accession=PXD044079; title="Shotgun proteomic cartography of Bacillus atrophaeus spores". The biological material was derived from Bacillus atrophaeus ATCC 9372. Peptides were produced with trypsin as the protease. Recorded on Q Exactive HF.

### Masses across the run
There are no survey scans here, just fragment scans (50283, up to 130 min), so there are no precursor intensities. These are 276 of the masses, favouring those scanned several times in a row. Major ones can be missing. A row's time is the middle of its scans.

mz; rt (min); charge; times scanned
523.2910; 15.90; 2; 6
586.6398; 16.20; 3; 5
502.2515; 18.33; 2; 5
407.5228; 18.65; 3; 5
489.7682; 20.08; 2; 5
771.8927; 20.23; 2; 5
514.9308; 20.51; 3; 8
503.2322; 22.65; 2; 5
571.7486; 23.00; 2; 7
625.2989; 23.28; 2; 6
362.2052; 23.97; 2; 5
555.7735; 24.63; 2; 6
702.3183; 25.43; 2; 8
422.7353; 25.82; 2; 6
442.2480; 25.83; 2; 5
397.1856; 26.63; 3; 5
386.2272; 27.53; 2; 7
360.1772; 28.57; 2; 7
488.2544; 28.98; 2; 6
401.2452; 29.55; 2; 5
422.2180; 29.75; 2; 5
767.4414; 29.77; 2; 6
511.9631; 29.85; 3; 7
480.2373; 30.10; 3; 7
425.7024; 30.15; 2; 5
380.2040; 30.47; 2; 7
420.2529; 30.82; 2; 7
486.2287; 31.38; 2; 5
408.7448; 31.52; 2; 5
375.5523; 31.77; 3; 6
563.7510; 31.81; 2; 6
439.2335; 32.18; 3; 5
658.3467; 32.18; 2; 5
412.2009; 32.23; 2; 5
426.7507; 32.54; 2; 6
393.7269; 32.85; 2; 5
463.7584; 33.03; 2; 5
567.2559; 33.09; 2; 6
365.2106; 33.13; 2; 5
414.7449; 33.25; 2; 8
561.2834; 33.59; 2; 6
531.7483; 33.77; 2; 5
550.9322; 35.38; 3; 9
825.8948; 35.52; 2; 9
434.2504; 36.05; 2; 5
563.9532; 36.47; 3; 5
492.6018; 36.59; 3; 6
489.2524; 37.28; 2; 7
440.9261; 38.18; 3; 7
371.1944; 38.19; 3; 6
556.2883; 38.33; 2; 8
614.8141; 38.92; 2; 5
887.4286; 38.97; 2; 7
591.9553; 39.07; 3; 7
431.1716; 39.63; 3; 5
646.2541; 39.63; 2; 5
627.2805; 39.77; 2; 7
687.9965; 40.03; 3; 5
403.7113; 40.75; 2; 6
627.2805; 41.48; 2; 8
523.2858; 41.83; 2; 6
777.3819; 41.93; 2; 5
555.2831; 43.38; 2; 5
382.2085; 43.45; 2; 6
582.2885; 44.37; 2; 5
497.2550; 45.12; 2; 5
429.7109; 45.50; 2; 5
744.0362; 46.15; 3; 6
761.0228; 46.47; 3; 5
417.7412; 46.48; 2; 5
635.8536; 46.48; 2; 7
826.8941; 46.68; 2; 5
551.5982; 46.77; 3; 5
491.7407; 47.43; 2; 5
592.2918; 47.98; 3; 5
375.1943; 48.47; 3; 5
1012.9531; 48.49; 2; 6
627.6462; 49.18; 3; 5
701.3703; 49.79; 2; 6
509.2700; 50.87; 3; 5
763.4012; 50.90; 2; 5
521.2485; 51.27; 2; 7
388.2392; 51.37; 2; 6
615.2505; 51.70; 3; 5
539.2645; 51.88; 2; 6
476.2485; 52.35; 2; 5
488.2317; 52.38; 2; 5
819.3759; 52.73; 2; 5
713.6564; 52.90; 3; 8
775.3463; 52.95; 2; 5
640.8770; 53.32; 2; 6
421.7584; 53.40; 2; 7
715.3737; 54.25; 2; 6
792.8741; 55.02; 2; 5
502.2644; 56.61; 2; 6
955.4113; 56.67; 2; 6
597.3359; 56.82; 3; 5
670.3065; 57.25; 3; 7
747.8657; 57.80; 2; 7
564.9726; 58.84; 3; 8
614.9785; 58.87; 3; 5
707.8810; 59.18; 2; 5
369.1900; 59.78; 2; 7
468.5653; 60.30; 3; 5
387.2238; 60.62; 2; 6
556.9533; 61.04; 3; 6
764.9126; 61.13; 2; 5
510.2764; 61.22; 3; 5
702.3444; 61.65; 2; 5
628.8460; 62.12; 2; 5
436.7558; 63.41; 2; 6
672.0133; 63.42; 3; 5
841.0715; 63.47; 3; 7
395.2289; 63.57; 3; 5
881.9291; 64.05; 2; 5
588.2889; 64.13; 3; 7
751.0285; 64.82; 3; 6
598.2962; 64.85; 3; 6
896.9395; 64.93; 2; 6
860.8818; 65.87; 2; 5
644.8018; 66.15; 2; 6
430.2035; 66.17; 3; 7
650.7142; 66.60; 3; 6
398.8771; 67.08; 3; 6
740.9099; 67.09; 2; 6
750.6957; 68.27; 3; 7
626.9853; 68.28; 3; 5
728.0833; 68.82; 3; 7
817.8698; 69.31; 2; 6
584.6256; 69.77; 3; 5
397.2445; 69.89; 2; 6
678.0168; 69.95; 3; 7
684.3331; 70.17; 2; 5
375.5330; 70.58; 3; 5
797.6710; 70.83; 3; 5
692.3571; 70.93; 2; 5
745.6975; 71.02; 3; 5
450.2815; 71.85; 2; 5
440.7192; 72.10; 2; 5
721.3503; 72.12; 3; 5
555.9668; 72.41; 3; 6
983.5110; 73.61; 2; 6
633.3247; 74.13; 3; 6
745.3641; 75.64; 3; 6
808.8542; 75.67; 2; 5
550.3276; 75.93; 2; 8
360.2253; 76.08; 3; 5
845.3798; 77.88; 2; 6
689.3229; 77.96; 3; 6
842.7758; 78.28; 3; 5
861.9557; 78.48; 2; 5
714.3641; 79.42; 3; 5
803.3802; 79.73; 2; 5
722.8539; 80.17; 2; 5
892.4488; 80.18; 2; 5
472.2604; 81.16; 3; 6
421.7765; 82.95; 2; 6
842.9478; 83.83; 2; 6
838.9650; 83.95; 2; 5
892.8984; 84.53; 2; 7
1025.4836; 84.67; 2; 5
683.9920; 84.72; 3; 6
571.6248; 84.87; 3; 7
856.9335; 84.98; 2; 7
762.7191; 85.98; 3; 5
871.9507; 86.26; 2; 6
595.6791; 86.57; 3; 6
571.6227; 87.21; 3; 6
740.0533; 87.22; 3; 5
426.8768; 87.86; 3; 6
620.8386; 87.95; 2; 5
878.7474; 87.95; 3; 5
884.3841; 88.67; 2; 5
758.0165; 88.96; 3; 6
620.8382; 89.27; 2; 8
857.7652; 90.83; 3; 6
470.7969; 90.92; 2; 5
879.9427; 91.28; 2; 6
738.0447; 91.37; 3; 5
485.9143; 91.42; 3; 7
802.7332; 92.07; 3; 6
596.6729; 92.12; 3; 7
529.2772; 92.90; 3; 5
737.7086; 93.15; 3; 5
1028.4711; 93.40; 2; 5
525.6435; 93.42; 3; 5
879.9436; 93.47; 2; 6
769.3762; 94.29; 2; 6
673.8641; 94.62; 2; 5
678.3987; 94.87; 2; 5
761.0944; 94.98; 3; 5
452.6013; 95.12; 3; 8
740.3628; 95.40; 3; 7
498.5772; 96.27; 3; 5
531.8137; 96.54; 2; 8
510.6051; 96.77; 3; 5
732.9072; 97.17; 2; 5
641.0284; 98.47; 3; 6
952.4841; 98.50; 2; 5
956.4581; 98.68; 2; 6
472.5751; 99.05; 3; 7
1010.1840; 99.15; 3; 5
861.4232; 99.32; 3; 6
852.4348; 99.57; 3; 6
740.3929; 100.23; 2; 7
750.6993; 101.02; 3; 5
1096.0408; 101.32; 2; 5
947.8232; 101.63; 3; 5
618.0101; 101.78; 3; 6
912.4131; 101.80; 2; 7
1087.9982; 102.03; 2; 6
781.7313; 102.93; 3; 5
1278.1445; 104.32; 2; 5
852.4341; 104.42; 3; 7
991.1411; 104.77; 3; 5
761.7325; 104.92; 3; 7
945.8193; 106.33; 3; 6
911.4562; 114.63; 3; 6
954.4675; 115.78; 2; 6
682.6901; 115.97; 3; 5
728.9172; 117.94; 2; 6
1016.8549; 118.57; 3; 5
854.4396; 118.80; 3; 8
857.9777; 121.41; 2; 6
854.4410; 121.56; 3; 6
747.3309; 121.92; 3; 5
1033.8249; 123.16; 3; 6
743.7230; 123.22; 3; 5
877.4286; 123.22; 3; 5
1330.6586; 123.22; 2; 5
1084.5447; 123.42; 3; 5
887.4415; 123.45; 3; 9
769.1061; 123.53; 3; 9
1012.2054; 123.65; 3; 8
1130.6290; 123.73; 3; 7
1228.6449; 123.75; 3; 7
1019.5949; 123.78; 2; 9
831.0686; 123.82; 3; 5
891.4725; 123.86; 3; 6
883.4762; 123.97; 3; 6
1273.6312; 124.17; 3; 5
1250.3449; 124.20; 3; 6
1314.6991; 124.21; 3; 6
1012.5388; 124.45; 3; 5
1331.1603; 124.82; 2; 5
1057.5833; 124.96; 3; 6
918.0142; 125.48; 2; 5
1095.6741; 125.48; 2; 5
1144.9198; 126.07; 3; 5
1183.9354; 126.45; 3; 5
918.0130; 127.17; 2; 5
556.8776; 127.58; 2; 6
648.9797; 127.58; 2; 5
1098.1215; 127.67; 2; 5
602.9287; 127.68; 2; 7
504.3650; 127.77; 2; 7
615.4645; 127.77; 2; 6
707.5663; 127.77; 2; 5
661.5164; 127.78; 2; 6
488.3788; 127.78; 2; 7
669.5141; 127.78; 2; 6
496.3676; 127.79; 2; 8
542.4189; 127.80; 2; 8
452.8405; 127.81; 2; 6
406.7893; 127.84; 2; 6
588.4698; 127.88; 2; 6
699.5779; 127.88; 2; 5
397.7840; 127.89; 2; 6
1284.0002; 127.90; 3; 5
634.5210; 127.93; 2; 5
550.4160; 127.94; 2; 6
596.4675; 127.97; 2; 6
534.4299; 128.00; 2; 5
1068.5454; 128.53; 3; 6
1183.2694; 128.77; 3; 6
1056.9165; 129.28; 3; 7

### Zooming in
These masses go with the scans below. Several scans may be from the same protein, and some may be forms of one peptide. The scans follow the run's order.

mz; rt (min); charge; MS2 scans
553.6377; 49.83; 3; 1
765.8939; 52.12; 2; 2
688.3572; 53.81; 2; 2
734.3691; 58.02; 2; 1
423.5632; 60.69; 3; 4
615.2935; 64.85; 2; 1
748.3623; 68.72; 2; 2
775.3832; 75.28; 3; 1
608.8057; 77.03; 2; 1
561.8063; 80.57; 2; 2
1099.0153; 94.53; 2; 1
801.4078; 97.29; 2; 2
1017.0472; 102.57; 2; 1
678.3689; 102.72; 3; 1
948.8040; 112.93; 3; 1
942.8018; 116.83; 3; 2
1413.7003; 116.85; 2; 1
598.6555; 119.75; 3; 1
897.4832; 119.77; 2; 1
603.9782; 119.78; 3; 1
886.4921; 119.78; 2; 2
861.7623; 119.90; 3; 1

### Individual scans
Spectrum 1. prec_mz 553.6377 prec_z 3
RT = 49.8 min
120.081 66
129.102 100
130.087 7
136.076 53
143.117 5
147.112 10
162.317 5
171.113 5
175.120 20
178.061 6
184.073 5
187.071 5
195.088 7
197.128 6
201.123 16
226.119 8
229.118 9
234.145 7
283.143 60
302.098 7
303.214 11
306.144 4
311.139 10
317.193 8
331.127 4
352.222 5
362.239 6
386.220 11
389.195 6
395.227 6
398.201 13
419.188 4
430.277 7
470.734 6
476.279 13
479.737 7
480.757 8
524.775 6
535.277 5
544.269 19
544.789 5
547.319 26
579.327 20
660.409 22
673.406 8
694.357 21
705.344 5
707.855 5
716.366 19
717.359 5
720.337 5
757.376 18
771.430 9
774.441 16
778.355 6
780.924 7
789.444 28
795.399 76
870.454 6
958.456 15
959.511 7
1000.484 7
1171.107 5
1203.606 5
What each peak is: y1-18 (129.102); y7 (789.444); y5 (547.319); y6 (660.409); y13(2+) (716.366); b7 (757.376); y4 (476.279); y7-18(2+) (386.220); y1 (147.112); y7-18 (771.430); y1-17 (130.087); y2 (234.145); int. DEG (302.098); b8 (870.454); y7(2+) (395.227); y3 (362.239); y13-17(2+) (707.855); y11 (1203.606)
Match: VKDIDEGIELANKSK
Estimated confidence: high, 99%
Source protein: Malonate-semialdehyde dehydrogenase (iolA, A0ABN3Z6U2)

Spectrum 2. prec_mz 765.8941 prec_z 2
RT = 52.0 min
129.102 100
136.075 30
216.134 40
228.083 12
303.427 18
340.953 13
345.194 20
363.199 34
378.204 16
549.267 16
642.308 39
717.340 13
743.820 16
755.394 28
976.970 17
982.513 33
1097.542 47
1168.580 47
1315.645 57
What each peak is: y1-18 (129.102); y13 (1315.645); y12 (1168.580); y11 (1097.542); b2 (216.134); y6 (642.308); b3 (363.199); y10 (982.513); imm. Y (136.075); y7 (755.394); b3-18 (345.194); y4 (378.204); b5 (549.267)
Match: SKFAN(deam)GAVIYTSSGK
Estimated confidence: high, 99%
Source protein: Malonate-semialdehyde dehydrogenase (iolA, A0ABN3Z6U2)

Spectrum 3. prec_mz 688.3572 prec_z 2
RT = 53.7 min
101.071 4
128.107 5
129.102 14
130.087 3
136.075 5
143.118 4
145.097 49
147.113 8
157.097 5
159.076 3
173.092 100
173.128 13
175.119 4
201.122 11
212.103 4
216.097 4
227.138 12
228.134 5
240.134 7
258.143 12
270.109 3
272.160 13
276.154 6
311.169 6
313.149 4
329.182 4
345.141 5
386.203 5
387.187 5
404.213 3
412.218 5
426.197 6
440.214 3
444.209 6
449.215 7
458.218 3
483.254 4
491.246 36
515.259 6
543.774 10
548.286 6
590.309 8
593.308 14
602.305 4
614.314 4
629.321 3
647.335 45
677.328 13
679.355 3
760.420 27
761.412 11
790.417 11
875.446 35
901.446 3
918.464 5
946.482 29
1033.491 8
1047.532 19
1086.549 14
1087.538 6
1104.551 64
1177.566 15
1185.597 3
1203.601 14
What each peak is: b2 (173.092); y11 (1104.551); a2 (145.097); y6 (647.335); y4 (491.246); y8 (875.446); y9 (946.482); y7 (760.420); y10 (1047.532); y1-18 (129.102); y11-18 (1086.549); y12-18(2+) (593.308); b3 (272.160); y2-18 (258.143); y11-18(2+) (543.774); y1 (147.113); y5 (590.309); b4-18 (311.169); y10-18(2+) (515.259); y2 (276.154); int. VSQE (444.209); b5-18 (412.218); int. SQE (345.141); y3-18 (386.203); int. AVG (228.134); y3-17 (387.187); int. VG (157.097); imm. Q (101.071); b6-18 (483.254); b4 (329.182); int. SQ (216.097); y1-17 (130.087); y6-18 (629.321); parent-18(2+) (679.355); y3 (404.213); int. GT (159.076)
Match: TAVGTADLGVSQEK
Estimated confidence: high, 99%
Source protein: Na+ exporter (ABC permease) (BATR1942_02575, A0ABM5LUD2)
Probable co-eluting peptide: VTGSDQIEVNGMK/2 at m/z 689.34, with b2 (201.122); y4 (449.215); y5 (548.286); y6 (677.328); y8 (918.464); y9 (1033.491)

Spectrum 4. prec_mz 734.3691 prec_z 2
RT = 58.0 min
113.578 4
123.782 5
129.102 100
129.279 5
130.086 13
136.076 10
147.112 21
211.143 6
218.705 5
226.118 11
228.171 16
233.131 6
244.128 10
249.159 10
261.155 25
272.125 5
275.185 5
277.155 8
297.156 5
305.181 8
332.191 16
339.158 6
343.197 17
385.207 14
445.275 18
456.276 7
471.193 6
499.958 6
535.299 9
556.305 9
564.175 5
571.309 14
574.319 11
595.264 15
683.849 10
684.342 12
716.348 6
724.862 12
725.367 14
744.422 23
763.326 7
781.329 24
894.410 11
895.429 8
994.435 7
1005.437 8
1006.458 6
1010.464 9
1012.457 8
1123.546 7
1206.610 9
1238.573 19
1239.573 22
What each peak is: y1-18 (129.102); y2 (261.155); b7 (781.329); y7 (744.422); y1 (147.112); y4 (445.275); b3 (343.197); y3 (332.191); b2 (228.171); b5 (595.264); parent-18(2+) (725.367); y1-17 (130.086); b8 (894.410); y5 (574.319); y2-17 (244.128); y5-18 (556.305); b9-18 (1005.437); y9 (1012.457); y9-18 (994.435); b7-18 (763.326); b4 (456.276); b2-17 (211.143)
Match: VKDIDEGIELANK plus an aluminium ion in place of three protons (+23.958 Da), site not determined
Estimated confidence: fairly high, 90%
Source protein: Malonate-semialdehyde dehydrogenase (iolA, A0ABN3Z6U2)

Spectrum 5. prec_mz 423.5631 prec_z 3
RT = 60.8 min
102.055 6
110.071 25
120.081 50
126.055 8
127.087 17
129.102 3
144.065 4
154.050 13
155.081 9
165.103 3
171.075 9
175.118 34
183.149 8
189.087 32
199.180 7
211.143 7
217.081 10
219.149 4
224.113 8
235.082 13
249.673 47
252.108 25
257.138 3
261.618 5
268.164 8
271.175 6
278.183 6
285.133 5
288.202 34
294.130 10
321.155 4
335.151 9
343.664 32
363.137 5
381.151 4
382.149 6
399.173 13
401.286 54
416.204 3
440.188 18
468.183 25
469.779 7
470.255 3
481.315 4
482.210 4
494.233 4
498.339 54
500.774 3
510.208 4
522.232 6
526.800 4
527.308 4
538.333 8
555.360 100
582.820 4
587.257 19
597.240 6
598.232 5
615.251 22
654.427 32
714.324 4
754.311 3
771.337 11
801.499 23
What each peak is: y5 (555.360); y3 (401.286); y4 (498.339); imm. F (120.081); y4(2+) (249.673); y2 (288.202); y1 (175.118); a2 (189.087); y6 (654.427); int. NH (252.108); b4 (468.183); imm. H (110.071); y7 (801.499); b5 (615.251); a5 (587.257); a4 (440.188); int. GP-28 (127.087); b7 (771.337); b2 (217.081); int. GP (155.081); int. PL-28 (183.149); int. NH-28 (224.113); int. GPL (268.164); y5-17 (538.333); y8(2+) (469.779); int. PL (211.143); y5(2+) (278.183); b5-18 (597.240); imm. E (102.055); y2-17 (271.175); int. HF (285.133); int. ENH-18 (363.137); y4-17 (481.315); y9(2+) (526.800); int. ENH (381.151); b6 (714.324); b7-17 (754.311); int. HF-28 (257.138)
Match: SENHFVGPLIR
Estimated confidence: high, 99%
Source protein: Malonate-semialdehyde dehydrogenase (iolA, A0ABN3Z6U2)

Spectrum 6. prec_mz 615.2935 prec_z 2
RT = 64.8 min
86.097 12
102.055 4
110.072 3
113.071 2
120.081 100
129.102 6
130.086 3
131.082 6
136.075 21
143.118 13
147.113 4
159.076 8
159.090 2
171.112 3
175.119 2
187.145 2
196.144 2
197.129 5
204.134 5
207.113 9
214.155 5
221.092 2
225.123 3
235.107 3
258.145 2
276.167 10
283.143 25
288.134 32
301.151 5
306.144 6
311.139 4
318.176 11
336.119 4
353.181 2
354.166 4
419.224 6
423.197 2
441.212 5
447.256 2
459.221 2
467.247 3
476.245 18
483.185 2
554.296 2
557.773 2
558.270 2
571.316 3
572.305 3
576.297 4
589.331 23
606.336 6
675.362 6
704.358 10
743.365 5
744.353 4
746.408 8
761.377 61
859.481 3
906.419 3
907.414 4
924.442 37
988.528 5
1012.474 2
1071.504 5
What each peak is: imm. F (120.081); y8 (761.377); y9 (924.442); b3-18 (288.134); int. FY-28 (283.143); y6 (589.331); imm. Y (136.075); y5 (476.245); int. LG-28 (143.118); imm. L/I (86.097); y3 (318.176); y7 (704.358); int. SF-28 (207.113); b2 (159.076); y1-18 (129.102); y4 (419.224); b3 (306.144); a2 (131.082); y10 (1071.504); y2 (204.134); y8-18 (743.365); y3-17 (301.151); int. YGD (336.119); int. FY (311.139); y8-17 (744.353); y9-17 (907.414); y1 (147.113); int. LG (171.112); y6-18 (571.316); int. SF (235.107); y6-17 (572.305); y1-17 (130.086); y9-18 (906.419); y5-17 (459.221); int. YG (221.092); int. FYGD (483.185)
Match: ASFYGDLGTNGK
Estimated confidence: high, 99%
Source protein: Malonate-semialdehyde dehydrogenase (iolA, A0ABN3Z6U2)

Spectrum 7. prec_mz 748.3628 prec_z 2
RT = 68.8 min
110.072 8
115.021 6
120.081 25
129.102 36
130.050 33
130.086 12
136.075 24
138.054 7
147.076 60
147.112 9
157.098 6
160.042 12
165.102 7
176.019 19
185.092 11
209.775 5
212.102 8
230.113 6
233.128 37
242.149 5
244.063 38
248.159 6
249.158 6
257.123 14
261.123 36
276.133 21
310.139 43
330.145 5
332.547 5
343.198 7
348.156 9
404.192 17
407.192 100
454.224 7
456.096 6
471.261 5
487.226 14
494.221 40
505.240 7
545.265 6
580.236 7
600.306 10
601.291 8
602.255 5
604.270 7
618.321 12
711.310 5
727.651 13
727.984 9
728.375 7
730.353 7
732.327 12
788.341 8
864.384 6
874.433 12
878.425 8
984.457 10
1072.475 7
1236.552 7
What each peak is: y3 (407.192); y1 (147.076); y2 (310.139); y4 (494.221); int. PY-28 (233.128); int. PY (261.123); y1-17 (130.050); imm. F (120.081); imm. Y (136.075); b2 (276.133); b3 (404.192); b4-18 (487.226); int. QQ (257.123); b5 (618.321); y6-18 (732.327); b7 (874.433); int. SP (185.092); b5-18 (600.306); int. SPY (348.156); int. QT-18 (212.102); b5-17 (601.291); y5-18 (604.270); b4 (505.240); int. QTL (343.198); b6-18 (728.375); int. SP-28 (157.098); int. QT (230.113); int. SPY-18 (330.145); int. LQ (242.149)
Match: FQQTLQQQSPYQ
Estimated confidence: high, 99%
Source protein: Spore coat protein (BATR1942_14360, A0ABN3ZF25)

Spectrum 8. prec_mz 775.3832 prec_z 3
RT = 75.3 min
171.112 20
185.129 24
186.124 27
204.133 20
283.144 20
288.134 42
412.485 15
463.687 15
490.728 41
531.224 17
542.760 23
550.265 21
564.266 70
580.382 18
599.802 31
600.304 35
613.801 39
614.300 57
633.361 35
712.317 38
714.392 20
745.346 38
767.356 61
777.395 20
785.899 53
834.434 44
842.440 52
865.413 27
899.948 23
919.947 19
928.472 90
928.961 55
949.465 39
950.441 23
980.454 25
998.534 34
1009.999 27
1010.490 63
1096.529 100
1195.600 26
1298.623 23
What each peak is: y9-17 (1096.529); y17(2+) (928.472); y14(2+) (785.899); y6 (842.440); b3-18 (288.134); y8 (998.534); y18(2+) (1009.999); y16(2+) (899.948); y5 (714.392); y14-17(2+) (777.395); y17-17(2+) (919.947)
Match: ASFYGDLGTNGKDGVQFYTRK
Estimated confidence: fairly high, 90%
Source protein: Malonate-semialdehyde dehydrogenase (iolA, A0ABN3Z6U2)

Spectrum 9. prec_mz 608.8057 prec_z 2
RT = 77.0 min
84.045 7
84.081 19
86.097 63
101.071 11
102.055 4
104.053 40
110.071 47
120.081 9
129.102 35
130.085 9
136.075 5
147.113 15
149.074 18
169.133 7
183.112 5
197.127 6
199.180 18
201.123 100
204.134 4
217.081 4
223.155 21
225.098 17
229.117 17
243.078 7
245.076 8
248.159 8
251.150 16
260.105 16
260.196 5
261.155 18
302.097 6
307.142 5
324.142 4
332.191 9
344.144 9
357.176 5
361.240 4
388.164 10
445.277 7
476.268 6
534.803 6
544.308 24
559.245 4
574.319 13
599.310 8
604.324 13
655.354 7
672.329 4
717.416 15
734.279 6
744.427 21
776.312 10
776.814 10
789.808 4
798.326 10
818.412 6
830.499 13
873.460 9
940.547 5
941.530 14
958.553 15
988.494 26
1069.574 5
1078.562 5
Relative to scan 4, the neutral mass is about 251.13 Da lighter. The peaks in common include scan 4's y1, y2, y3, y4, y5 and y7. Moved by the same mass: that scan's b5 to 344.144 (b3 here).
What each peak is: a2 (201.123); imm. L/I (86.097); y1-18 (129.102); y9 (988.494); y7 (744.427); imm. K-17 (84.081); y2 (261.155); b2 (229.117); y1 (147.113); y5 (574.319); y1-17 (130.085); b3 (344.144); y3 (332.191); y8 (873.460); y4 (445.277); imm. E-18 (84.045); int. DEG (302.097); imm. E (102.055)
Match: DIDEGIELANK
Estimated confidence: high, 99%
Source protein: Malonate-semialdehyde dehydrogenase (iolA, A0ABN3Z6U2)
Probable co-eluting peptide: MQQLIQDITK/2 at m/z 609.33, with y2 (248.159); b2 (260.105); b3 (388.164); y4 (476.268); y6 (717.416); y7 (830.499); y8 (958.553)

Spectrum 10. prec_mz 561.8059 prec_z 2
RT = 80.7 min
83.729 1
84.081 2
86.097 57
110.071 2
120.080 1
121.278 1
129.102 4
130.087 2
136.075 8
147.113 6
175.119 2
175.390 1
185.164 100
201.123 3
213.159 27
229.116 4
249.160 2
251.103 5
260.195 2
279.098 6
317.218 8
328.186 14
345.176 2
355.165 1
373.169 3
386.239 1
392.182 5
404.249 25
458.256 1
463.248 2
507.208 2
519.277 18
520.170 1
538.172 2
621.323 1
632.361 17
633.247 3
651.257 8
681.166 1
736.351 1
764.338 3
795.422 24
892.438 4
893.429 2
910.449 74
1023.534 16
What each peak is: a2 (185.164); y8 (910.449); imm. L/I (86.097); b2 (213.159); y4 (404.249); y7 (795.422); y5 (519.277); y6 (632.361); y9 (1023.534); b3 (328.186); y3 (317.218); imm. Y (136.075); y1 (147.113); int. DY (279.098); int. LDY (392.182); int. DY-28 (251.103); y1-18 (129.102); int. LD (229.116); y8-18 (892.438); int. IDSG (373.169); int. LD-28 (201.123); y2 (260.195); y1-17 (130.087); y8-17 (893.429); imm. K-17 (84.081); int. DYID (507.208); y4-18 (386.239)
Match: VLDYIDSGIK
Estimated confidence: high, 99%
Source protein: Malonate-semialdehyde dehydrogenase (iolA, A0ABN3Z6U2)

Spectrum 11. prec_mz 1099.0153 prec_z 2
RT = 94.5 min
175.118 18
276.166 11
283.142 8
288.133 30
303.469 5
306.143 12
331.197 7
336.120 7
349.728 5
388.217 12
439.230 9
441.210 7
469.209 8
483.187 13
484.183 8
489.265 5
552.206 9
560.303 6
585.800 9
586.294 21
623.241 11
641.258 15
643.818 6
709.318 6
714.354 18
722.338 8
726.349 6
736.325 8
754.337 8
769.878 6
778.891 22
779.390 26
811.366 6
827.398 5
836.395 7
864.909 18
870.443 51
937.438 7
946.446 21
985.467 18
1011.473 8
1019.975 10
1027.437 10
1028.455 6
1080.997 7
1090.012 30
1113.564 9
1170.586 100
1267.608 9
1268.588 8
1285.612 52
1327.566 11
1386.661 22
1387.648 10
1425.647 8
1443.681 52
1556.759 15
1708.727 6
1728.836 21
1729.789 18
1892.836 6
Compared with scan 8, the neutral mass is about 127.11 Da lighter. Shifted by that mass, divided by the ion's charge: that scan's y14(2+) to 722.338 (y13(2+) here), y16(2+) to 836.395 (y15(2+) here), y17(2+) to 864.909 (y16(2+) here), y18(2+) to 946.446 (y17(2+) here).
What each peak is: y10 (1170.586); y13 (1443.681); y11 (1285.612); y7 (870.443); b3-18 (288.133); parent-18(2+) (1090.012); y14(2+) isotope (779.390); y12 (1386.661); y14(2+) (778.891); y17(2+) (946.446); y4 (586.294); y16 (1728.836); y1 (175.118); y5 (714.354); y8 (985.467); y16(2+) (864.909); y14 (1556.759); b6 (641.258); int. FYGD (483.187); b3 (306.143); y2 (276.166); b6-18 (623.241); b13 (1327.566); y18(2+) (1019.975); b10 (1027.437); y9 (1113.564); y11-18 (1267.608); y3 (439.230); y10(2+) (585.800); y13-18 (1425.647); y11-17 (1268.588); b4 (469.209); y13(2+) (722.338); b7-18 (736.325); b7 (754.337); y18-17(2+) (1011.473); int. YGD (336.120); a4 (441.210); y15(2+) (836.395); y17-18(2+) (937.438); b8 (811.366); y14-18(2+) (769.878); y15-18(2+) (827.398)
Match: ASFYGDLGTN(deam)GKDGVQFYTR
Estimated confidence: high, 99%
Source protein: Malonate-semialdehyde dehydrogenase (iolA, A0ABN3Z6U2)

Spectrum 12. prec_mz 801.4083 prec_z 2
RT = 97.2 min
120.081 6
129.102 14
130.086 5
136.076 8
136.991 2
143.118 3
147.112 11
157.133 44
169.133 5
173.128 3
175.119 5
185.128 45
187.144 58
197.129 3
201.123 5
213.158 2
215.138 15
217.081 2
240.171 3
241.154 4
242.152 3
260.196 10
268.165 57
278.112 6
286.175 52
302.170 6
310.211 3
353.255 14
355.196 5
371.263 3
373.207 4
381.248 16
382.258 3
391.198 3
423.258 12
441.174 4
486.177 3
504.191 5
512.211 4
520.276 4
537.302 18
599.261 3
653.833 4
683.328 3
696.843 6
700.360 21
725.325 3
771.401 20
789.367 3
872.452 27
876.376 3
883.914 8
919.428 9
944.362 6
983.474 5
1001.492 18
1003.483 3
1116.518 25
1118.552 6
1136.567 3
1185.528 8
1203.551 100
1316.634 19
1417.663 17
What each peak is: y10 (1203.551); int. LT-28 (187.144); b3-18 (268.165); b3 (286.175); b2 (185.128); a2 (157.133); y7 (872.452); y9 (1116.518); y5 (700.360); y6 (771.401); y11 (1316.634); y8 (1001.492); y4 (537.302); b4-18 (381.248); int. LT (215.138); y1-18 (129.102); y3 (423.258); y1 (147.112); y2 (260.196); imm. Y (136.076); int. TIS (302.170); int. YN (278.112); int. IS (201.123); y1-17 (130.086); y8-18 (983.474); y4-17 (520.276); int. AYNY (512.211); int. YNY (441.174); int. LT-18 (197.129); int. IS-28 (173.128); int. NYL (391.198)
Match: ALTISDETAYNYLK
Estimated confidence: high, 99%
Source protein: Na+ exporter (ABC permease) (BATR1942_02575, A0ABM5LUD2)

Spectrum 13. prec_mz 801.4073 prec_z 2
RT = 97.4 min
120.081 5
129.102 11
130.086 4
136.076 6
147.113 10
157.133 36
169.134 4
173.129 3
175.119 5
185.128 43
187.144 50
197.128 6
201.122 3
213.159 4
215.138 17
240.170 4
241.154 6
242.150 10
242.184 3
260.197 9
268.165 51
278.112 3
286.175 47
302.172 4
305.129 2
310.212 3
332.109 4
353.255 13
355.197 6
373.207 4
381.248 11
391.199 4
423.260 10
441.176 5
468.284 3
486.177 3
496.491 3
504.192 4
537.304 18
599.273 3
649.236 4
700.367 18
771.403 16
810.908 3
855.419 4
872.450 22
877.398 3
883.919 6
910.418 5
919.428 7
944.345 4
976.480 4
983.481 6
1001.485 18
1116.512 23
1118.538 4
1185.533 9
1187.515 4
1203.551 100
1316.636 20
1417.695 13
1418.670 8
The same precursor as scan 12 and at about the same time. Shared peaks include that scan's y4, y5, y6, y7, y8, y9, y10 and y11.
What each peak is: y10 (1203.551); b3-18 (268.165); int. LT-28 (187.144); b3 (286.175); b2 (185.128); a2 (157.133); y9 (1116.512); y7 (872.450); y11 (1316.636); y8 (1001.485); y4 (537.304); y5 (700.367); int. LT (215.138); y6 (771.403); y12 (1417.695); b4-18 (381.248); y1-18 (129.102); y3 (423.260); y1 (147.113); y2 (260.197); y10-18 (1185.533); imm. Y (136.076); int. LT-18 (197.128); y8-18 (983.481); int. YNY (441.176); y7-17 (855.419); int. TIS (302.172); y1-17 (130.086); int. NYL (391.199); int. SDE (332.109); int. IS-28 (173.129); int. IS (201.122); y2-18 (242.184); int. YN (278.112); b5-18 (468.284)
Match: ALTISDETAYNYLK
Estimated confidence: high, 99%
Source protein: Na+ exporter (ABC permease) (BATR1942_02575, A0ABM5LUD2)

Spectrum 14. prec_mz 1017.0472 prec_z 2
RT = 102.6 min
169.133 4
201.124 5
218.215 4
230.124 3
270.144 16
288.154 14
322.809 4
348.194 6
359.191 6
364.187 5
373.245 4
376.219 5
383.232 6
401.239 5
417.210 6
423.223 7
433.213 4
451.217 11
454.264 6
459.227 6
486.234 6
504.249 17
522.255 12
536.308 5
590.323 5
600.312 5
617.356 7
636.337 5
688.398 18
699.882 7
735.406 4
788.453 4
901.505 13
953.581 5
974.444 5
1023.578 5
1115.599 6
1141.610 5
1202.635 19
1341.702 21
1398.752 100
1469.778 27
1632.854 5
What each peak is: y14 (1398.752); y15 (1469.778); y12 (1202.635); y7 (688.398); b3-18 (270.144); b3 (288.154); y9 (901.505); int. SSLY (451.217); y6 (617.356); y14(2+) (699.882); b4-18 (383.232); y11 (1115.599); y4-17 (359.191); int. SLY (364.187); y16 (1632.854); y4 (376.219); b4 (401.239); b2 (201.124); a4 (373.245); y15(2+) (735.406)
Match: ISSLYAPVSVDNVALQTGAK
Estimated confidence: high, 99%
Source protein: Na+ exporter (ABC permease) (BATR1942_02575, A0ABM5LUD2)

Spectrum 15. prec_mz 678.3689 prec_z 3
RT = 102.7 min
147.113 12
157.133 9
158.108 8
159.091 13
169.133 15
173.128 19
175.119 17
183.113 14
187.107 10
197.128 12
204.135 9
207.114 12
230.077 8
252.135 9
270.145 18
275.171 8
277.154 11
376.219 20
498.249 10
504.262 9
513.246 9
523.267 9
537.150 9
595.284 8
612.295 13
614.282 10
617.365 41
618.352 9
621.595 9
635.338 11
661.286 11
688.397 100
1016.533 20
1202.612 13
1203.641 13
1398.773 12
Same neutral mass as scan 14, at another charge and at about the same time. Recurring here: scan 14's y4, y6, y7 and y14.
What each peak is: y7 (688.397); y6 (617.365); y10 (1016.533); y4 (376.219); a2 (173.128); b3-18 (270.145); int. PV-28 (169.133); b2-18 (183.113); int. PVSVDN (612.295); int. PV (197.128); y14 (1398.773); y1 (147.113); b6 (635.338); int. LY (277.154); int. VS (187.107); int. DN (230.077); y3 (275.171)
Match: ISSLYAPVSVDNVALQTGAK
Estimated confidence: fairly high, 90%
Source protein: Na+ exporter (ABC permease) (BATR1942_02575, A0ABM5LUD2)

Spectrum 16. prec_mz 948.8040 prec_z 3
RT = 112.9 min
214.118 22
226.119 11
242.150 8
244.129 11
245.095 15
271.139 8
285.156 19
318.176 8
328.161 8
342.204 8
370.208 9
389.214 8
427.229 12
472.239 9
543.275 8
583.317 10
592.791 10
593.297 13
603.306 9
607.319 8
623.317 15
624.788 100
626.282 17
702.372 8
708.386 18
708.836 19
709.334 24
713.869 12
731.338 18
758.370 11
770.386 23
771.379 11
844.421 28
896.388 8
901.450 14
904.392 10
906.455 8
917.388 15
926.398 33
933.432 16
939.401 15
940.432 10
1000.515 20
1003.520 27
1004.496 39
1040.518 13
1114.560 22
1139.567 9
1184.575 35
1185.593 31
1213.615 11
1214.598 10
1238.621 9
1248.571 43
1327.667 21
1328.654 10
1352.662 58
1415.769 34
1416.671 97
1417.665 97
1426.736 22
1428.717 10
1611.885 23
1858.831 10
What each peak is: y11(2+) (624.788); y13 isotope (1417.665); y13 (1416.671); y13-64 (1352.662); y11 (1248.571); y9 (1004.496); y11-64 (1184.575); b8 (844.421); y13(2+) isotope (709.334); y7 (770.386); int. VN (214.118); b11 (1114.560); b14 (1426.736); b13 (1327.667); b10 (1000.515); y13(2+) (708.836); b7 (731.338); y8 (933.432); y6 (623.317); int. PM(ox) (245.095); b9 (901.450); y11-64(2+) isotope (593.297); b14(2+) (713.869); int. VNVN (427.229); y14(2+) (758.370); b2-18 (226.119); b12 (1213.615); b2 (244.129); y11-64(2+) (592.791); b4 (472.239); int. GVNV (370.208); y4 (389.214); int. NVN (328.161); int. GVN (271.139); b5 (543.275); y3 (318.176); b12(2+) (607.319)
Match: DKIDAGMIGVNVNVPAPM(ox)AYFSFAGNK as its M+2 isotope
Estimated confidence: high, 98%
Source protein: Malonate-semialdehyde dehydrogenase (iolA, A0ABN3Z6U2)

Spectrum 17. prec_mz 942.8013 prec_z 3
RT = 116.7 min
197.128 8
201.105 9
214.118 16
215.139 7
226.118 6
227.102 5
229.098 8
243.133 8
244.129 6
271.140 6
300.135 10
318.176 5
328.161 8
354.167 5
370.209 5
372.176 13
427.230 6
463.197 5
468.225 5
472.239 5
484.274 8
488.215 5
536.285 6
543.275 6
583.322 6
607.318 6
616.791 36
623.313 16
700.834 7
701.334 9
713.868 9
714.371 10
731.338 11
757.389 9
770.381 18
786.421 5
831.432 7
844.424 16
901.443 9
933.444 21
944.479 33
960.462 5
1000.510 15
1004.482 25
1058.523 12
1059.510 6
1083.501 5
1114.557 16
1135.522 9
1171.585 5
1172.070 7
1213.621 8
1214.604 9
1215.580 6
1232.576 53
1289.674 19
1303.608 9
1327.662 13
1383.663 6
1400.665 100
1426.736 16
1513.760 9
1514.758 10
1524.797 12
What each peak is: y13 (1400.665); y11 (1232.576); y11(2+) (616.791); y9 (1004.482); y8 (933.444); y7 (770.381); b11 (1114.557); b14 (1426.736); b8 (844.424); int. VN (214.118); y6 (623.313); b10 (1000.510); b13 (1327.662); b7 (731.338); int. APM (300.135); b14(2+) isotope (714.371); b9 (901.443); b14(2+) (713.868); y12 (1303.608); int. PM-28 (201.105); y10 (1135.522); y13(2+) isotope (701.334); int. PM (229.098); b12 (1213.621); int. VP (197.128); int. NVN (328.161); y13(2+) (700.834); b2-18 (226.118); b12(2+) (607.318); y5 (536.285); int. VNVN (427.230); b5 (543.275); int. GVN (271.140); b2 (244.129); b2-17 (227.102); int. GVNV (370.209); int. PAPMA (468.225); int. PMAY (463.197); b4 (472.239); y3 (318.176)
Match: DKIDAGMIGVNVNVPAPMAYFSFAGNK
Estimated confidence: high, 99%
Source protein: Malonate-semialdehyde dehydrogenase (iolA, A0ABN3Z6U2)

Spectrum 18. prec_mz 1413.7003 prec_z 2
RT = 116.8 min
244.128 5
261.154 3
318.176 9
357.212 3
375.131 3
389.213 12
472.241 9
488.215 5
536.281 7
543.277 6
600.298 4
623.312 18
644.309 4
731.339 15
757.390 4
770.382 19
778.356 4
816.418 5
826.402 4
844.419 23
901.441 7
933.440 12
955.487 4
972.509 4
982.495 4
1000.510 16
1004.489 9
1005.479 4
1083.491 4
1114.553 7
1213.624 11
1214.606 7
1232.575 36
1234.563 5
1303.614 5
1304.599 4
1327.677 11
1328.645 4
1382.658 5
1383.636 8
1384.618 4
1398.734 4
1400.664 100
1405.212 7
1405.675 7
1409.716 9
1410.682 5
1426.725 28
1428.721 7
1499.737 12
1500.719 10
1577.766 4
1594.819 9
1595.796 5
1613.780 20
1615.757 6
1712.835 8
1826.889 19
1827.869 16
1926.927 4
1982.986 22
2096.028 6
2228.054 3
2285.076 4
Same neutral mass as scan 17, at another charge and at about the same time. Recurring here: scan 17's y5, y6, y7, y8, y9, y11, y12 and y13.
What each peak is: y13 (1400.664); y11 (1232.575); b14 (1426.725); b8 (844.419); y19 (1982.986); y15 (1613.780); y17 (1826.889); y7 (770.382); y6 (623.312); b10 (1000.510); b7 (731.339); y8 (933.440); y4 (389.213); y14 (1499.737); b12 (1213.624); b13 (1327.677); b14-17 (1409.716); b4 (472.241); y9 (1004.489); b16 (1594.819); y3 (318.176); y13-17 (1383.636); y16 (1712.835); b11 (1114.553); y5 (536.281); b9 (901.441); b5 (543.277); b2 (244.128); y13-18 (1382.658); y12 (1303.614); b8-18 (826.402); b10-18 (982.495); b6 (600.298); a14 (1398.734); b3 (357.212); y2 (261.154); int. DAGM (375.131)
Match: DKIDAGMIGVNVNVPAPMAYFSFAGNK
Estimated confidence: high, 99%
Source protein: Malonate-semialdehyde dehydrogenase (iolA, A0ABN3Z6U2)

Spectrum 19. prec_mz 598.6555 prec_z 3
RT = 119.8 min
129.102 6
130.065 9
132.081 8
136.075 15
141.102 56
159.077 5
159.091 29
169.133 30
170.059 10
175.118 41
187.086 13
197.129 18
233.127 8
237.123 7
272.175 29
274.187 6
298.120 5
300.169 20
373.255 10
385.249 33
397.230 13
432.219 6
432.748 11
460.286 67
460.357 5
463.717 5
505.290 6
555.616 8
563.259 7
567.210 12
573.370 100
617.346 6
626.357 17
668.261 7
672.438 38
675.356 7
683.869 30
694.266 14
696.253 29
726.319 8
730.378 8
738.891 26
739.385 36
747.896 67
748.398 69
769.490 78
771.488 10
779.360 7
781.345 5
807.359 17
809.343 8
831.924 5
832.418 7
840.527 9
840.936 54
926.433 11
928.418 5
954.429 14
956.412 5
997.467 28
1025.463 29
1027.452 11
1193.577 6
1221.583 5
What each peak is: y5 (573.370); y7 (769.490); y13(2+) isotope (748.398); y13(2+) (747.896); y4 (460.286); y14(2+) (840.936); y1 (175.118); y6 (672.438); y13-17(2+) (739.385); y7(2+) (385.249); int. PV-28 (169.133); y12(2+) (683.869); a2 (272.175); imm. W (159.091); b8 (1025.463); a8 (997.467); y13-18(2+) (738.891); b2 (300.169); int. PV (197.129); b6 (807.359); y11(2+) (626.357); b7 (954.429); a7 (926.433); y3 (373.255); y8 (840.527); y14-17(2+) (832.418); y12-17(2+) (675.356); y11-18(2+) (617.346); y2 (274.187); b10 (1221.583); y14-18(2+) (831.924)
Match: IWQDEIFAPVLSVVR with a sodium ion in place of a proton (+21.982 Da); the site is not settled
Estimated confidence: fairly high, 90%
Source protein: Malonate-semialdehyde dehydrogenase (iolA, A0ABN3Z6U2)

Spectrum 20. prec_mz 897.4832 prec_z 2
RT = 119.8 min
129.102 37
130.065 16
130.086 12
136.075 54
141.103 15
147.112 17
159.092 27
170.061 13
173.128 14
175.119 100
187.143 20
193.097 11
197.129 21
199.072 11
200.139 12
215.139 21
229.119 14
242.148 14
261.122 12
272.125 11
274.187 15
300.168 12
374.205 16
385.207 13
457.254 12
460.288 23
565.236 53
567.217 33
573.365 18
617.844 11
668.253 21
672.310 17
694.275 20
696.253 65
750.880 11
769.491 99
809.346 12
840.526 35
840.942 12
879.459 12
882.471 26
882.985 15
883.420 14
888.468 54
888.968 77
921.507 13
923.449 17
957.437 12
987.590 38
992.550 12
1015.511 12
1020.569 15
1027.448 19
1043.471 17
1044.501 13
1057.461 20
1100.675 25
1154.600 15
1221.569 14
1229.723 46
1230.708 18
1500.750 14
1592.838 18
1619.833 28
Same neutral mass as scan 19, in a different charge state and at about the same time. A modification may sit on another residue here, which would move the fragments between the two sites. Shared peaks include that scan's b10, y1, y2, y4, y5, y7, y8 and y14(2+).
What each peak is: y1 (175.119); y7 (769.491); parent-17(2+) (888.968); parent-18(2+) (888.468); b4 (565.236); y11 (1229.723); y9 (987.590); y8 (840.526); b14 (1619.833); imm. W (159.092); y10 (1100.675); y4 (460.288); int. PV (197.129); b5 (694.275); y5 (573.365); y2 (274.187); b10 (1221.569); y14(2+) (840.942); b2 (300.168)
Match: IWQDEIFAPVLSVVR plus a sodium ion in place of a proton (+21.982 Da), site not determined
Estimated confidence: fairly high, 90%
Source protein: Malonate-semialdehyde dehydrogenase (iolA, A0ABN3Z6U2)

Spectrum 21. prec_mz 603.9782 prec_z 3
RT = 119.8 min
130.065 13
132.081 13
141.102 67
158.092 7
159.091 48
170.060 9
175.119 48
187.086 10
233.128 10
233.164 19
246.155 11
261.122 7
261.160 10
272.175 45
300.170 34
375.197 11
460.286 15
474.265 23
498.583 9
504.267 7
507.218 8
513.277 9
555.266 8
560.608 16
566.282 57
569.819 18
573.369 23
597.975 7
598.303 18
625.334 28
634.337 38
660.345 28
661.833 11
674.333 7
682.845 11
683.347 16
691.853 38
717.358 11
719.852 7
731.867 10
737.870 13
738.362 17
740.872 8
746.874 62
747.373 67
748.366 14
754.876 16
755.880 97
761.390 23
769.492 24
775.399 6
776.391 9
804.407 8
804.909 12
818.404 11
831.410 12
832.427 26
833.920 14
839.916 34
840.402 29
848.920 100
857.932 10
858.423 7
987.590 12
Compared with scan 20, the neutral mass is about 15.96 Da heavier. Shared peaks include that scan's b2, y1, y4, y5, y7 and y9. Shifted by that mass, divided by the ion's charge: scan 20's y14(2+) to 848.920.
What each peak is: y14(2+) (848.920); y13(2+) (755.880); y13-17(2+) (747.373); y13-18(2+) (746.874); y14(3+) (566.282); y1 (175.119); imm. W (159.091); a2 (272.175); y11(2+) (634.337); y12(2+) (691.853); b2 (300.170); y14-18(2+) (839.916); y14-17(2+) (840.402); y11-18(2+) (625.334); y7 (769.492); y5 (573.369); int. IF-28 (233.164); parent-17(3+) (598.303); y12-18(2+) isotope (683.347); y4 (460.286); y9 (987.590); y12-18(2+) (682.845); int. IF (261.160); y1-17 (158.092); parent-18(3+) (597.975)
Match: IWQDEIFAPVLSVVR, carrying a calcium ion in place of two protons (+37.947 Da) at an undetermined site
Estimated confidence: fairly high, 90%
Source protein: Malonate-semialdehyde dehydrogenase (iolA, A0ABN3Z6U2)

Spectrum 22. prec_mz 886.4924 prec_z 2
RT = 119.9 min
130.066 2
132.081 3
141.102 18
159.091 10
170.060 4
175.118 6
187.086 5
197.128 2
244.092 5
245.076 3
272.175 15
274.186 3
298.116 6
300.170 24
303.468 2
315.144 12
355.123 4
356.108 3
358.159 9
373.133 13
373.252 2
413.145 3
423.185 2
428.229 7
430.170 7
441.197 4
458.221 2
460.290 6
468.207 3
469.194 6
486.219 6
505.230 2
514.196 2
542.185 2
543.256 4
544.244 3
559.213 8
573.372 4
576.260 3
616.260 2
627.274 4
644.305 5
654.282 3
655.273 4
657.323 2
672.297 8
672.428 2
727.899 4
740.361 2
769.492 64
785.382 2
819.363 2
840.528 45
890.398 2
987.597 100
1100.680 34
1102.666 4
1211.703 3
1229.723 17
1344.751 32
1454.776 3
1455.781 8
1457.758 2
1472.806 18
Against scan 19, the neutral mass is about 21.97 Da lighter. Shared peaks include scan 19's b2, y1, y2, y3, y4, y5, y7 and y8. Moved by the same mass: that scan's b6 to 785.382.
What each peak is: y9 (987.597); y7 (769.492); y8 (840.528); y10 (1100.680); y12 (1344.751); b2 (300.170); y13 (1472.806); y11 (1229.723); a2 (272.175); int. QDE (373.133); int. WQ (315.144); imm. W (159.091); int. DEI (358.159); int. WQDE (559.213); y13-17 (1455.781); b5 (672.297); b3 (428.229); int. WQD (430.170); int. QDEI (486.219); y4 (460.290); y1 (175.118); int. QD (244.092); a5 (644.305); b4 (543.256); b5-17 (655.273); y13-18(2+) (727.899); y5 (573.372); int. QDE-18 (355.123); int. DE (245.076); y11-18 (1211.703); y2 (274.186); b5-18 (654.282); y3 (373.252); int. DEIF (505.230); b6 (785.382); int. PV (197.128)
Match: IWQDEIFAPVLSVVR
Estimated confidence: high, 99%
Source protein: Malonate-semialdehyde dehydrogenase (iolA, A0ABN3Z6U2)

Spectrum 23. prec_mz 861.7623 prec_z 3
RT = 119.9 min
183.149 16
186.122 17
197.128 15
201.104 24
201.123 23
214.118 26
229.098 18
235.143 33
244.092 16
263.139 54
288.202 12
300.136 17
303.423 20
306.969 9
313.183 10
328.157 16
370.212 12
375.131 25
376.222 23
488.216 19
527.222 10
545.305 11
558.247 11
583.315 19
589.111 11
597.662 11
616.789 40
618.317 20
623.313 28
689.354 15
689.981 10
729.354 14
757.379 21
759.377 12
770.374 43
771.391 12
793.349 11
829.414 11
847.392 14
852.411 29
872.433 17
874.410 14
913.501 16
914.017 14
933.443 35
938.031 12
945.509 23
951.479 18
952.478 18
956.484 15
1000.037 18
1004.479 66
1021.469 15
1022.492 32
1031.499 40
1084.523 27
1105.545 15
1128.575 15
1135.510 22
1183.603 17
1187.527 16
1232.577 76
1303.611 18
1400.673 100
Relative to scan 17, the neutral mass is about 243.12 Da lighter. Recurring here: that scan's y7, y8, y9, y10, y11, y11(2+), y12 and y13. Shifted by that mass: scan 17's b7 to 488.216 (b5 here), b10 to 757.379 (b8 here), b14 to 1183.603 (b12 here).
What each peak is: y13 (1400.673); y11 (1232.577); y9 (1004.479); y7 (770.374); y11(2+) (616.789); y8 (933.443); y6 (623.313); int. DAGM (375.131); a2 (201.123); y10 (1135.510); b8 (757.379); b5 (488.216); b10-18 (952.478); y12 (1303.611); b12 (1183.603); int. APM (300.136); int. DAG (244.092); int. NVN (328.157); y21-17(2+) (1105.545); int. VNV (313.183)
Match: IDAGMIGVNVNVPAPMAYFSFAGNK
Estimated confidence: fairly high, 90%
Source protein: Malonate-semialdehyde dehydrogenase (iolA, A0ABN3Z6U2)

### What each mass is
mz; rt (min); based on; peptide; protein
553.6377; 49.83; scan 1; VKDIDEGIELANKSK; iolA
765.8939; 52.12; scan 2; SKFAN(deam)GAVIYTSSGK; iolA
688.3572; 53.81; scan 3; TAVGTADLGVSQEK; Na+ exporter (ABC permease) (A0ABM5LUD2)
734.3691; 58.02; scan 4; VKDIDEGIELANK + an aluminium ion in place of three protons (+23.958 Da) (site open); iolA
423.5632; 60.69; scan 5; SENHFVGPLIR; iolA
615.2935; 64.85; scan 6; ASFYGDLGTNGK; iolA
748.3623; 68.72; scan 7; FQQTLQQQSPYQ; Spore coat protein (A0ABN3ZF25)
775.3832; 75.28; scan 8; ASFYGDLGTNGKDGVQFYTRK; iolA
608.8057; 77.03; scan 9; DIDEGIELANK; iolA
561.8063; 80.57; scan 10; VLDYIDSGIK; iolA
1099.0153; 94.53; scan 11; ASFYGDLGTN(deam)GKDGVQFYTR; iolA
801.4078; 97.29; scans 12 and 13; ALTISDETAYNYLK; Na+ exporter (ABC permease) (A0ABM5LUD2)
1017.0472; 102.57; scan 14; ISSLYAPVSVDNVALQTGAK; Na+ exporter (ABC permease) (A0ABM5LUD2)
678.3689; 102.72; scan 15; ISSLYAPVSVDNVALQTGAK; Na+ exporter (ABC permease) (A0ABM5LUD2)
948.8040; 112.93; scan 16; DKIDAGMIGVNVNVPAPM(ox)AYFSFAGNK as its M+2 isotope; iolA
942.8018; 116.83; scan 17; DKIDAGMIGVNVNVPAPMAYFSFAGNK; iolA
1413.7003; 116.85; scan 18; DKIDAGMIGVNVNVPAPMAYFSFAGNK; iolA
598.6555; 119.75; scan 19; IWQDEIFAPVLSVVR with a sodium ion in place of a proton (+21.982 Da); the site is not settled; iolA
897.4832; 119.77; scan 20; IWQDEIFAPVLSVVR with a sodium ion in place of a proton (+21.982 Da) (unlocalised); iolA
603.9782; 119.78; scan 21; IWQDEIFAPVLSVVR, carrying a calcium ion in place of two protons (+37.947 Da) at an undetermined site; iolA
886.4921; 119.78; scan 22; IWQDEIFAPVLSVVR; iolA
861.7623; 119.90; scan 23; IDAGMIGVNVNVPAPMAYFSFAGNK; iolA

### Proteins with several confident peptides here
- Scans 1, 2, 4, 5, 6, 8, 9, 10, 11, 16, 17, 18, 19, 20, 21, 22 and 23: 12 peptides of Malonate-semialdehyde dehydrogenase (iolA, A0ABN3Z6U2). These scans cover residues 320-330, 337-346, 380-422 and 429-476 of its 484 residues.
- Scans 3, 12, 13, 14 and 15: 3 peptides of Na+ exporter (ABC permease) (BATR1942_02575, A0ABM5LUD2). These scans cover residues 122-135 and 143-176 of its 420 residues.